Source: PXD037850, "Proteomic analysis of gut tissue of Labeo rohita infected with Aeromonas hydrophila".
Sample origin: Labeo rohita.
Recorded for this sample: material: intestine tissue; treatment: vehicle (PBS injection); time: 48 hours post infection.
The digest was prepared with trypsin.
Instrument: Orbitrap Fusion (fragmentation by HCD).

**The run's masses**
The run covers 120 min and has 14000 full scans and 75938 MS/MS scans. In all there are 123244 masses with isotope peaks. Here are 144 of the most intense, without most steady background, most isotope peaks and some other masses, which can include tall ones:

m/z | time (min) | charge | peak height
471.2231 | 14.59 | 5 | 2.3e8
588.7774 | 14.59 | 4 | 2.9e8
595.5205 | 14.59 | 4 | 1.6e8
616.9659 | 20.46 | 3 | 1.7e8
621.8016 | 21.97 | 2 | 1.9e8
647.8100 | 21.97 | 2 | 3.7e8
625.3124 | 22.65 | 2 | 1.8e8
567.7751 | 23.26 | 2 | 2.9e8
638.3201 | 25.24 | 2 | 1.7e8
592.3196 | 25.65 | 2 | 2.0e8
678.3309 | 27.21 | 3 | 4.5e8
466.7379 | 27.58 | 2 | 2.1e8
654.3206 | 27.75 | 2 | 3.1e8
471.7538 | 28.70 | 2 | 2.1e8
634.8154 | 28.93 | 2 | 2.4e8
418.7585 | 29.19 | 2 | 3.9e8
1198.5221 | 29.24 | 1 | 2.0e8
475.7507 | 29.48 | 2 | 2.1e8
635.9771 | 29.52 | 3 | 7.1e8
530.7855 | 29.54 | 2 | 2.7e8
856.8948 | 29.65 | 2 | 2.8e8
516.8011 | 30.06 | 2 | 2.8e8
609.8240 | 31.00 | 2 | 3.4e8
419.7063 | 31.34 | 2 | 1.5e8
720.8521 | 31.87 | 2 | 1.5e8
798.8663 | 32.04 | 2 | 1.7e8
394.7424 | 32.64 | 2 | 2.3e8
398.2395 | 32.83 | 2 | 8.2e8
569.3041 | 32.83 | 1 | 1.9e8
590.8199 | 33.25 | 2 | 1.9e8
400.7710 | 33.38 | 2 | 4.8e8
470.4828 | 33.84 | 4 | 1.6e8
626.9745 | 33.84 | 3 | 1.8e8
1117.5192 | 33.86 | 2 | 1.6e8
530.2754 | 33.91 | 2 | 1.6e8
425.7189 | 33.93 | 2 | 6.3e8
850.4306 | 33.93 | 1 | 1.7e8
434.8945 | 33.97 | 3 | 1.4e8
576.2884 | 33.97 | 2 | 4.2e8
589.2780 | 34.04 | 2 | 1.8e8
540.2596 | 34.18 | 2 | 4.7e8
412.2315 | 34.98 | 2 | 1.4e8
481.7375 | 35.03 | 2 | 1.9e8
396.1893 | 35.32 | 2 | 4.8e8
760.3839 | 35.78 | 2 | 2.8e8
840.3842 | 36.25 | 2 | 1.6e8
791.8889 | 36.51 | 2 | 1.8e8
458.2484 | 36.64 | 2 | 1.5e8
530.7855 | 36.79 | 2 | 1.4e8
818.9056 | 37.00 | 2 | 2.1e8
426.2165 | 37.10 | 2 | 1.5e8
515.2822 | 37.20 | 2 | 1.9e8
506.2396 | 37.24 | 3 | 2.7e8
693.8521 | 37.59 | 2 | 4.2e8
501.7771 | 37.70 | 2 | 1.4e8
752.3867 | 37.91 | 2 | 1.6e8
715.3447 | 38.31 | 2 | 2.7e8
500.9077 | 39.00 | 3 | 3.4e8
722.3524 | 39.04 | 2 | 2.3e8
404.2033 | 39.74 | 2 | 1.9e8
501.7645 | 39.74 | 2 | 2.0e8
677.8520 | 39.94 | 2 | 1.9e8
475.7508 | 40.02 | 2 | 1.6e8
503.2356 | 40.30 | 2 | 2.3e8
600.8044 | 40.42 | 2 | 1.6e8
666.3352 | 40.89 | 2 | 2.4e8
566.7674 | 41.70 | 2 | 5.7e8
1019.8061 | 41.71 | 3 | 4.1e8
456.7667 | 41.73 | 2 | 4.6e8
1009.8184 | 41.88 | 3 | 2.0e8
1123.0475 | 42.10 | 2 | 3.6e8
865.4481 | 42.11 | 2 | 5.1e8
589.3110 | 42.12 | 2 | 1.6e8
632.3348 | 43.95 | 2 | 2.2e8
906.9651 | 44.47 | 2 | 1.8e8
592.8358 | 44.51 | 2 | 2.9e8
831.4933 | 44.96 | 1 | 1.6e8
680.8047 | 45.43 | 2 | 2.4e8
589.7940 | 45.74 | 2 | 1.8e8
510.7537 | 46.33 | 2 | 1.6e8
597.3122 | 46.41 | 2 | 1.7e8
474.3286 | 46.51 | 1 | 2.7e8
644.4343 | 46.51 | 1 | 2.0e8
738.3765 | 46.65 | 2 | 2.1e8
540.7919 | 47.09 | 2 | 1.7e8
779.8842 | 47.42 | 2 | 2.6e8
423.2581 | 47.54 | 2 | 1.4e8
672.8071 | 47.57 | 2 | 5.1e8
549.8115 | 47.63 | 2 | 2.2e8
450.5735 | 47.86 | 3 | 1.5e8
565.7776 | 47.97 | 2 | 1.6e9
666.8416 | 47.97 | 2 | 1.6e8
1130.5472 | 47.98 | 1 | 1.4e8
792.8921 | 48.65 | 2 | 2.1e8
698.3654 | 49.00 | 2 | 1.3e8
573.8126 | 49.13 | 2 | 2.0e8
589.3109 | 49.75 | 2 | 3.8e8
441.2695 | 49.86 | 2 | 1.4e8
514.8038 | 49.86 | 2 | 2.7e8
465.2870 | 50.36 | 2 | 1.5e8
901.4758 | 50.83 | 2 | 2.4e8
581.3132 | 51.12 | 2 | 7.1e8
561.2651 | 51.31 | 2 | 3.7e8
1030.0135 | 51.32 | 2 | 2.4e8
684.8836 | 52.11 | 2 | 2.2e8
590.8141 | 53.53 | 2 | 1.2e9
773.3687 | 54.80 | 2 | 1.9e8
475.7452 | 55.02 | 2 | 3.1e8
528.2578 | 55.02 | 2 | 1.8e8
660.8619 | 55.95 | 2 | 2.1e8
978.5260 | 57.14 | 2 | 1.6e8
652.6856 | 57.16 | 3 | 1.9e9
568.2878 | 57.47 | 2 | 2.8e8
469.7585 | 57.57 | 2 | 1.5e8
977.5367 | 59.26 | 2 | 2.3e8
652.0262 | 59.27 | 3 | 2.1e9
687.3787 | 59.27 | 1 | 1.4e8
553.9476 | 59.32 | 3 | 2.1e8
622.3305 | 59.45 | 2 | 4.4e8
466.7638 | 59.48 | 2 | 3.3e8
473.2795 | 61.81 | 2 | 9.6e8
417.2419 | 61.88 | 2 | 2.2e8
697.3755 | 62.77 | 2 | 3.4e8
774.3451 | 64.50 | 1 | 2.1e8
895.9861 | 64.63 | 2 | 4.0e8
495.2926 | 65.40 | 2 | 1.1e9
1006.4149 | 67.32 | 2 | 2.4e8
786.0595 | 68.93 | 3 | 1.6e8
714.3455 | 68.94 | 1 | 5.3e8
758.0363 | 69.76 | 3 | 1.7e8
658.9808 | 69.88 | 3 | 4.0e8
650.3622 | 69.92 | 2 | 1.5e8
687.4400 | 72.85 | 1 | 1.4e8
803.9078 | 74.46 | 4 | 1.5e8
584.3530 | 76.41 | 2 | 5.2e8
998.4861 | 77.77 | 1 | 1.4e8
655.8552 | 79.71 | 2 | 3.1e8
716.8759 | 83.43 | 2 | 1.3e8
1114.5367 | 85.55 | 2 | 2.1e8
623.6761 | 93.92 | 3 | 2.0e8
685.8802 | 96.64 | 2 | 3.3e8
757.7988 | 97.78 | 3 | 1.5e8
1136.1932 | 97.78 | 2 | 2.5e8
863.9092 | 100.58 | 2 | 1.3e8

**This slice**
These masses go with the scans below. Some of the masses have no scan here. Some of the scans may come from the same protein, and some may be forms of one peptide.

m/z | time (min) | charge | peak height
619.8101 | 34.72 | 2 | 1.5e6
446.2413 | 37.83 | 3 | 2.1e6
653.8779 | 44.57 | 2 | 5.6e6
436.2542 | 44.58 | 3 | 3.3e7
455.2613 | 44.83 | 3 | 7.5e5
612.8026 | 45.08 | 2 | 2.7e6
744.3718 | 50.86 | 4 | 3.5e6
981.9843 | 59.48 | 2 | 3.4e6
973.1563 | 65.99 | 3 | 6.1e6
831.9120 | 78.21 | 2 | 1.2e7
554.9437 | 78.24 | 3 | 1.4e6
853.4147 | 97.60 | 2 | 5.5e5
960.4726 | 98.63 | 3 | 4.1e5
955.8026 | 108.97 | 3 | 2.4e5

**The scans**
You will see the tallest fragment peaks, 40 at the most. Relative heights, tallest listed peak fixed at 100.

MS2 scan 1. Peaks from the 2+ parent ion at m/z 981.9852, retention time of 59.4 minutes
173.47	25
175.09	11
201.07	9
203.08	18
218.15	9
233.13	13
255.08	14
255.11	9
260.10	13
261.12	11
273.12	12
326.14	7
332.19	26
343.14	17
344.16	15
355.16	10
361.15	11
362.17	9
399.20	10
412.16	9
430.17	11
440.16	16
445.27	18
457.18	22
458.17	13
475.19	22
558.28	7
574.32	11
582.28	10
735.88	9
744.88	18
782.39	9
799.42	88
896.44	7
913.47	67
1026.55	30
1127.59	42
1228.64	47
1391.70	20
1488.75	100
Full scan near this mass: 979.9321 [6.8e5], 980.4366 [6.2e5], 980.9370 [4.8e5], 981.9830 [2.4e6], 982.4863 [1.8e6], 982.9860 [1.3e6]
Interpreted peaks: 218.15 y2 | 332.19 y3 | 445.27 y4 | 574.32 y5 | 799.42 y7 | 913.47 y8 | 1026.55 y9 | 1127.59 y10 | 1228.64 y11 | 1391.70 y12 | 1488.75 y13 | 744.88 y13++ | 203.08 b2 | 260.10 b3 | 361.15 b4 | 475.19 b5 | 782.39 y7-NH3 | 896.44 y8-NH3 | 735.88 y13-H2O++ | 343.14 b4-H2O | 457.18 b5-H2O | 458.17 b5-NH3 | 175.09 a2 | 233.13 int(PY-CO) | 255.11 int(GTN-H2O) | 261.12 int(PY) | 273.12 int(GTN) | 344.16 int(AGTN) | 355.16 int(PQE) | 362.17 int(PYT) | 582.28 int(PQEIN)
Likeliest peptide: MAGTNPYTTINPQEINAK, 99%
Protein: Alpha-actinin-1 (H4Q32_009431, A0ABQ8M520)

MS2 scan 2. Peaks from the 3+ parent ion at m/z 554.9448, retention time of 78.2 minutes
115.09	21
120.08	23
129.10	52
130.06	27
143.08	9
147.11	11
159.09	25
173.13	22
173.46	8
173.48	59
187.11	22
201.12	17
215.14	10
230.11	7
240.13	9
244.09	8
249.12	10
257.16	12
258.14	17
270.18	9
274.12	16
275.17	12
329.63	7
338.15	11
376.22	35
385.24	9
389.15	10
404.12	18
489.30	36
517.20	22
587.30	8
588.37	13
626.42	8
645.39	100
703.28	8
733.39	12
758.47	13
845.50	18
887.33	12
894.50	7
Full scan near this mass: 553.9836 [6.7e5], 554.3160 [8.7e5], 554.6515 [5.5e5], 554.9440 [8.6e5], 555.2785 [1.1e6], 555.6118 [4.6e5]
Interpreted peaks: 147.11 y1 | 275.17 y2 | 376.22 y3 | 489.30 y4 | 588.37 y5 | 645.39 y6 | 758.47 y7 | 845.50 y8 | 274.12 b2 | 389.15 b3 | 517.20 b4 | 703.28 b5 | 129.10 y1-H2O | 257.16 y2-H2O | 258.14 y2-NH3 | 887.33 b7-H2O | 173.13 int(SL-CO) | 201.12 int(SL) | 215.14 int(LT) | 230.11 int(TQ) | 244.09 int(DQ) | 270.18 int(LGV) | 404.12 int(C[+57.0215]DQ) | 159.09 Imm-W
Likeliest peptide: IC[+57.0215]DQWDSLGVLTQK, 99%
Protein: Alpha-actinin-1 (H4Q32_009431, A0ABQ8M520)

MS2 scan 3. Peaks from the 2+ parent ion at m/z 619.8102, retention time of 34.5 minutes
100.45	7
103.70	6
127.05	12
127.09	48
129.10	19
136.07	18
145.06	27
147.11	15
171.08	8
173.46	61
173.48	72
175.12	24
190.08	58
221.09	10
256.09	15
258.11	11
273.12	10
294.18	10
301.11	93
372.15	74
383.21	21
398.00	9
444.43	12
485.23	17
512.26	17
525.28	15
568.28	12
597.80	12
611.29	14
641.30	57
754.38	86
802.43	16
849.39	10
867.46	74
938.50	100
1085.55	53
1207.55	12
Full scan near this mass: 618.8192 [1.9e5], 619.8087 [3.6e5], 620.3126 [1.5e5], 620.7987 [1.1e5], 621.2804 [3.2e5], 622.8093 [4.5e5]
Interpreted peaks: 175.12 y1 | 383.21 y3 | 512.26 y4 | 641.30 y5 | 754.38 y6 | 867.46 y7 | 938.50 y8 | 301.11 b2 | 372.15 b3 | 485.23 b4 | 145.06 a1 | 273.12 a2 | 611.29 prec-NH3++
Likeliest peptide: [+57.0215]-DQALIEEHAR, 55% or D[+57.0215]QALIEEHAR, 10%
Positional isomers that this scan does not fully resolve.
Protein: Alpha-actinin-1 (H4Q32_009431, A0ABQ8M520), if the peptide is right

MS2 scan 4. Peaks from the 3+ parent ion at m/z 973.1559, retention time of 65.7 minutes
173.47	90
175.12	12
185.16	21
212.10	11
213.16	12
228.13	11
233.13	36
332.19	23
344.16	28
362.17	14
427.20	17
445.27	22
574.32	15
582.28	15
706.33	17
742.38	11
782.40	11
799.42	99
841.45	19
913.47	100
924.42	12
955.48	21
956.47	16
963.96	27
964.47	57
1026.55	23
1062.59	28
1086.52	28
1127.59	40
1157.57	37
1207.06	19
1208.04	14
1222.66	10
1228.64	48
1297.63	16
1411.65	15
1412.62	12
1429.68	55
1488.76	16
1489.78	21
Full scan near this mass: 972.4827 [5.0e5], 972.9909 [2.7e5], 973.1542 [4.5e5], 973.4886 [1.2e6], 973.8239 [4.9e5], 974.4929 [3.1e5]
Against scan 1, this peptide measures about 954.49 Da heavier. The peaks in common include scan 1's y4, y5, y7, y8, y9, y10, y11 and y13. Shifted by that mass: that scan's b2 to 1157.57 (b10 here), b5 to 1429.68 (b13 here).
Interpreted peaks: 332.19 y3 | 445.27 y4 | 574.32 y5 | 799.42 y7 | 913.47 y8 | 1026.55 y9 | 1127.59 y10 | 1228.64 y11 | 1488.76 y13 | 213.16 b2 | 742.38 b6 | 841.45 b7 | 955.48 b8 | 1086.52 b9 | 1157.57 b10 | 1429.68 b13 | 782.40 y7-NH3 | 1297.63 b12-H2O | 1411.65 b13-H2O | 706.33 b13-H2O++ | 185.16 a2 | 212.10 int(NP) | 228.13 int(VQ) | 344.16 int(PYT-H2O) | 362.17 int(PYT) | 582.28 int(PQEIN) | 1489.78 y13 iso1
Likeliest peptide: IVQTYHVNMAGTNPYTTINPQEINAK, 99%
Protein: Alpha-actinin-1 (H4Q32_009431, A0ABQ8M520)

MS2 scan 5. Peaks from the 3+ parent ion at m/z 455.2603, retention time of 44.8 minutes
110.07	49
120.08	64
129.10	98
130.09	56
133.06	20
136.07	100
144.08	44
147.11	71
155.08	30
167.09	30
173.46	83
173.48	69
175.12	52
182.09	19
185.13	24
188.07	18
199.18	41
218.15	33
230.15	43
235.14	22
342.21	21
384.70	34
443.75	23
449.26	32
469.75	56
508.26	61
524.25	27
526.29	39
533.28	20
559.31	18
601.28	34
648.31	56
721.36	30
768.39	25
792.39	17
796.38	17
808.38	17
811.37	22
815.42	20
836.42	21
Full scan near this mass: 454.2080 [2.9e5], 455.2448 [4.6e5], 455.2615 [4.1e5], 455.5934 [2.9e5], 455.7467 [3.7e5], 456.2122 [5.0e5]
Interpreted peaks: 147.11 y1 | 218.15 y2 | 768.39 y6 | 384.70 y6++ | 469.75 y8++ | 526.29 y9++ | 129.10 y1-H2O | 130.09 y1-NH3 | 182.09 b2-H2O | 443.75 b8-H2O++ | 508.26 b9-H2O++ | 449.26 prec-H2O+++ | 110.07 Imm-H
Likeliest peptide: QAILGIH[+57.0215]NEIAK, 30% or QAILGIHNE[+57.0215]IAK, 5%
Positional isomers that this scan does not fully resolve.
Protein: Alpha-actinin-1 (H4Q32_009431, A0ABQ8M520), if the peptide is right

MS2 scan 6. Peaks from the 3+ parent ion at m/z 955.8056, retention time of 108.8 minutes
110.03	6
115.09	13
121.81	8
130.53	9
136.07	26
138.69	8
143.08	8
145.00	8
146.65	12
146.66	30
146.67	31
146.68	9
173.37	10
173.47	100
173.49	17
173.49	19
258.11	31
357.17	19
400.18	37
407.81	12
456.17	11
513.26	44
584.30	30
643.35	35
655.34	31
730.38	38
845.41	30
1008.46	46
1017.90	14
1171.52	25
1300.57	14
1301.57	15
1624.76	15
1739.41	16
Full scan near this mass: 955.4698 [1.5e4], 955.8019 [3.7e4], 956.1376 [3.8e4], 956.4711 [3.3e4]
Interpreted peaks: 643.35 y6 | 730.38 y7 | 845.41 y8 | 1008.46 y9 | 1171.52 y10 | 1300.57 y11 | 143.08 b1 | 400.18 b3 | 513.26 b4 | 584.30 b5 | 655.34 b6 | 357.17 y7-NH3++ | 115.09 a1 | 258.11 int(EQ) | 136.07 Imm-Y | 1301.57 y11 iso1
Likeliest peptide: [+43.0058]-VEQIAAIAQELNELEYYDSPSVNAR, 40%
Protein: Alpha-actinin-1 (H4Q32_009431, A0ABQ8M520), if the peptide is right

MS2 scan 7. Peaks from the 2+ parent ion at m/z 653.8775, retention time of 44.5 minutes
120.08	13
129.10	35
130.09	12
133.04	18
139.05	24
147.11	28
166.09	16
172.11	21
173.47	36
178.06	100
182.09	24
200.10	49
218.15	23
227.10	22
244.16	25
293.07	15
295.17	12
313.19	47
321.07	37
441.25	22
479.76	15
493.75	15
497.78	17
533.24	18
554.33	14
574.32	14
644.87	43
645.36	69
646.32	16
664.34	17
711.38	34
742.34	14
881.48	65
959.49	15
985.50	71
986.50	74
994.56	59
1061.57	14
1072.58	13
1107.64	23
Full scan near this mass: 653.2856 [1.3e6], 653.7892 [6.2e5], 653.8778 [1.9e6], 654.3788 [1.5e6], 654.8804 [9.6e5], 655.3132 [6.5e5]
Interpreted peaks: 147.11 y1 | 218.15 y2 | 574.32 y5 | 711.38 y6 | 881.48 y8 | 441.25 y8++ | 994.56 y9 | 497.78 y9++ | 1107.64 y10 | 554.33 y10++ | 200.10 b2 | 313.19 b3 | 129.10 y1-H2O | 130.09 y1-NH3 | 182.09 b2-H2O | 295.17 b3-H2O | 959.49 b9-NH3 | 479.76 b9-H2O++ | 1072.58 b10-NH3 | 172.11 a2 | 644.87 prec-H2O++ | 645.36 prec-NH3++
Likeliest peptide: QAILGIHNEIAK, 99%
Protein: Alpha-actinin-1 (H4Q32_009431, A0ABQ8M520)

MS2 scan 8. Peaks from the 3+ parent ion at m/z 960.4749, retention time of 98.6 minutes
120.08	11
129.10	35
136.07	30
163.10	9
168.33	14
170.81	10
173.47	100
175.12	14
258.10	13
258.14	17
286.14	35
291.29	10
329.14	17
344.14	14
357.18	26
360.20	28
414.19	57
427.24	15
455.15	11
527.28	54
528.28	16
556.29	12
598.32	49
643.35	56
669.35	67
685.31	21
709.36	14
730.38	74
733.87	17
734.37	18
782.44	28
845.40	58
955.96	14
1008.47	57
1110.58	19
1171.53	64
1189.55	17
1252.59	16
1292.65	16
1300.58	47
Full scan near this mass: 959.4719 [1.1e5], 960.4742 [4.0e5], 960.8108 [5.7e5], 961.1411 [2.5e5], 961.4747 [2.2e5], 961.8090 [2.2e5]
Interpreted peaks: 175.12 y1 | 360.20 y3 | 643.35 y6 | 730.38 y7 | 845.40 y8 | 1008.47 y9 | 1171.53 y10 | 1300.58 y11 | 286.14 b2 | 414.19 b3 | 527.28 b4 | 598.32 b5 | 669.35 b6 | 782.44 b7 | 1110.58 b10 | 357.18 y7-NH3++ | 129.10 a1 | 258.14 a2 | 329.14 int(AQE) | 136.07 Imm-Y
Likeliest peptide: [+57.0215]-VEQIAAIAQELNELEYYDSPSVNAR, 70%
Protein: Alpha-actinin-1 (H4Q32_009431, A0ABQ8M520), if the peptide is right

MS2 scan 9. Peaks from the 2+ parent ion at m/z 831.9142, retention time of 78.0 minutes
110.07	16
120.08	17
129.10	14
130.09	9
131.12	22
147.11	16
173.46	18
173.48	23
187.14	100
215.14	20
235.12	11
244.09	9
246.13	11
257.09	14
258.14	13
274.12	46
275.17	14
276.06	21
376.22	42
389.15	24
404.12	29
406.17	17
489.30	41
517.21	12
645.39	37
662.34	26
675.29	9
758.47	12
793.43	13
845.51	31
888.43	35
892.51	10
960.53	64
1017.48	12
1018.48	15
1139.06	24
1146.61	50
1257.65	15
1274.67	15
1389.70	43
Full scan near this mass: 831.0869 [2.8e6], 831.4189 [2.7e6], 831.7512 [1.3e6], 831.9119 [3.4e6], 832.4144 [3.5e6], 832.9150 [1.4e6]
Same neutral mass as scan 2, in a different charge state and at about the same time. The peaks in common include scan 2's b4, y1, y2, y3, y4, y6, y7 and y8.
Interpreted peaks: 147.11 y1 | 275.17 y2 | 376.22 y3 | 489.30 y4 | 645.39 y6 | 758.47 y7 | 845.51 y8 | 960.53 y9 | 1146.61 y10 | 1274.67 y11 | 1389.70 y12 | 274.12 b2 | 389.15 b3 | 517.21 b4 | 129.10 y1-H2O | 130.09 y1-NH3 | 258.14 y2-NH3 | 1257.65 y11-NH3 | 246.13 a2 | 187.14 int(LT-CO) | 215.14 int(LT) | 244.09 int(DQ) | 276.06 int(C[+57.0215]D) | 404.12 int(C[+57.0215]DQ)
Likeliest peptide: IC[+57.0215]DQWDSLGVLTQK, 99%
Protein: Alpha-actinin-1 (H4Q32_009431, A0ABQ8M520)

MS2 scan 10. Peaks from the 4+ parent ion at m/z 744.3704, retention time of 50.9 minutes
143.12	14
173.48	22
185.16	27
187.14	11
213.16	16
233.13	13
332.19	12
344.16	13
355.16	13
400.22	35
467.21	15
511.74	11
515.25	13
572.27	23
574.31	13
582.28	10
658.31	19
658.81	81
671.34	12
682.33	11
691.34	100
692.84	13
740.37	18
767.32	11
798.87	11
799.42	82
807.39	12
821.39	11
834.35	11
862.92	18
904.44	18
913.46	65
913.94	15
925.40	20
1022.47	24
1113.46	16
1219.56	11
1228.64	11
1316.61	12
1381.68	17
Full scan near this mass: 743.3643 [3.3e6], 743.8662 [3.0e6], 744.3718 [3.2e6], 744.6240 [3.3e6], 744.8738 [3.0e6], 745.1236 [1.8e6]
Interpreted peaks: 332.19 y3 | 574.31 y5 | 913.46 y8 | 1228.64 y11 | 1381.68 y24++ | 213.16 b2 | 799.42 b6 | 400.22 b6++ | 572.27 b9++ | 185.16 a2 | 355.16 int(PQE) | 582.28 int(PQEIN)
Likeliest peptide: IVQTYH[+57.0215]VNMAGTNPYTTINPQEINAK, 30% or IVQTYHVNM[+57.0215]AGTNPYTTINPQEINAK, 5%
Positional isomers that this scan does not fully resolve.
Protein: Alpha-actinin-1 (H4Q32_009431, A0ABQ8M520), if the peptide is right

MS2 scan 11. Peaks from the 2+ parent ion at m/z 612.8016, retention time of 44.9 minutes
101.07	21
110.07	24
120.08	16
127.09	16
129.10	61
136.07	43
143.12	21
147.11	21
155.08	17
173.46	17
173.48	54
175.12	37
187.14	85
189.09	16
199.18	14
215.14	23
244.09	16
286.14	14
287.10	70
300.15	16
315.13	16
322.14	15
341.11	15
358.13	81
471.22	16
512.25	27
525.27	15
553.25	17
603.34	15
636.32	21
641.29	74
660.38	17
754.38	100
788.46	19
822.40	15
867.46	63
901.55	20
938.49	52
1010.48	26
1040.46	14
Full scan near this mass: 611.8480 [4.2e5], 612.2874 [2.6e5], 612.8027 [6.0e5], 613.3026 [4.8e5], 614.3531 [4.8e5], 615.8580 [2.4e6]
Interpreted peaks: 175.12 y1 | 512.25 y4 | 641.29 y5 | 754.38 y6 | 867.46 y7 | 938.49 y8 | 287.10 b2 | 358.13 b3 | 471.22 b4 | 525.27 y9-NH3++ | 341.11 b3-NH3 | 101.07 Imm-Q | 110.07 Imm-H
Likeliest peptide: [+43.0058]-DQALIEEHAR, 75%
Protein: Alpha-actinin-1 (H4Q32_009431, A0ABQ8M520), if the peptide is right

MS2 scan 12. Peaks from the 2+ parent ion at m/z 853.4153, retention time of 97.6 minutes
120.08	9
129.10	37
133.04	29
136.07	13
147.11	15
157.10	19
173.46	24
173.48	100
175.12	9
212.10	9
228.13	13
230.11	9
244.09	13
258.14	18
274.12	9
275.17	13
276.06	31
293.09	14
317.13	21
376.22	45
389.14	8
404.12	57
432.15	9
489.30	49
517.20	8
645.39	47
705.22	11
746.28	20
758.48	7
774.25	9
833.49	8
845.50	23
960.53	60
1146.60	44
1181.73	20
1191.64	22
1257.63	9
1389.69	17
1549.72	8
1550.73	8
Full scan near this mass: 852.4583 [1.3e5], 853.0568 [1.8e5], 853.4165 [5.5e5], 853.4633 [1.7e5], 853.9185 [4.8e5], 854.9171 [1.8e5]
Against scan 9, this peptide measures about 43.00 Da heavier. The peaks in common include scan 9's y3, y4, y6, y7, y8, y9, y10 and y12. Shifted by that mass: that scan's b2 to 317.13, b3 to 432.15.
Interpreted peaks: 147.11 y1 | 275.17 y2 | 376.22 y3 | 489.30 y4 | 645.39 y6 | 758.48 y7 | 845.50 y8 | 960.53 y9 | 1146.60 y10 | 1389.69 y12 | 1549.72 y13 | 157.10 b1 | 317.13 b2 | 432.15 b3 | 746.28 b5 | 258.14 y2-NH3 | 1257.63 y11-NH3 | 129.10 a1 | 212.10 int(TQ-H2O) | 230.11 int(TQ) | 244.09 int(DQ) | 276.06 int(C[+57.0215]D) | 389.14 int(WDS) | 404.12 int(C[+57.0215]DQ) | 517.20 int(QWDS) | 133.04 Imm-C(cam) | 1550.73 y13 iso1
Likeliest peptide: [+43.0058]-IC[+57.0215]DQWDSLGVLTQK, 85%
Protein: Alpha-actinin-1 (H4Q32_009431, A0ABQ8M520)

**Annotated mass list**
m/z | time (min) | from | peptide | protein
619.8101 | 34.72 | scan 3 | [+57.0215]-DQALIEEHAR (uncertain) | Alpha-actinin-1 (A0ABQ8M520), if the peptide is right
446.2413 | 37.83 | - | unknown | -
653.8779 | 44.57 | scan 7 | QAILGIHNEIAK | Alpha-actinin-1 (A0ABQ8M520)
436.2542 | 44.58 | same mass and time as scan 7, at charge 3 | QAILGIHNEIAK | Alpha-actinin-1 (A0ABQ8M520)
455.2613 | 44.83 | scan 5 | QAILGIH[+57.0215]NEIAK (only a guess) | Alpha-actinin-1 (A0ABQ8M520), if the peptide is right
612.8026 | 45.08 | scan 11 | [+43.0058]-DQALIEEHAR (uncertain) | Alpha-actinin-1 (A0ABQ8M520), if the peptide is right
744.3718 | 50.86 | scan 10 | IVQTYH[+57.0215]VNMAGTNPYTTINPQEINAK (only a guess) | Alpha-actinin-1 (A0ABQ8M520), if the peptide is right
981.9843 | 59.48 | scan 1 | MAGTNPYTTINPQEINAK | Alpha-actinin-1 (A0ABQ8M520)
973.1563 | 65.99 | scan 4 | IVQTYHVNMAGTNPYTTINPQEINAK | Alpha-actinin-1 (A0ABQ8M520)
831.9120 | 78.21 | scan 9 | IC[+57.0215]DQWDSLGVLTQK | Alpha-actinin-1 (A0ABQ8M520)
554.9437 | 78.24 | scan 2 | IC[+57.0215]DQWDSLGVLTQK | Alpha-actinin-1 (A0ABQ8M520)
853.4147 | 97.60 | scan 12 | [+43.0058]-IC[+57.0215]DQWDSLGVLTQK | Alpha-actinin-1 (A0ABQ8M520)
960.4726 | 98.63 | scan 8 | [+57.0215]-VEQIAAIAQELNELEYYDSPSVNAR (uncertain) | Alpha-actinin-1 (A0ABQ8M520), if the peptide is right
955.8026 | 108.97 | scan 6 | [+43.0058]-VEQIAAIAQELNELEYYDSPSVNAR (only a guess) | Alpha-actinin-1 (A0ABQ8M520), if the peptide is right

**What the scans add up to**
- Scans 1, 2, 4, 7, 9 and 12: 4 peptides of Alpha-actinin-1 (H4Q32_009431, A0ABQ8M520). These scans cover residues 539-552 and 626-663 of its 1034 residues. Scans 3, 5, 6, 8, 10 and 11 may belong here too.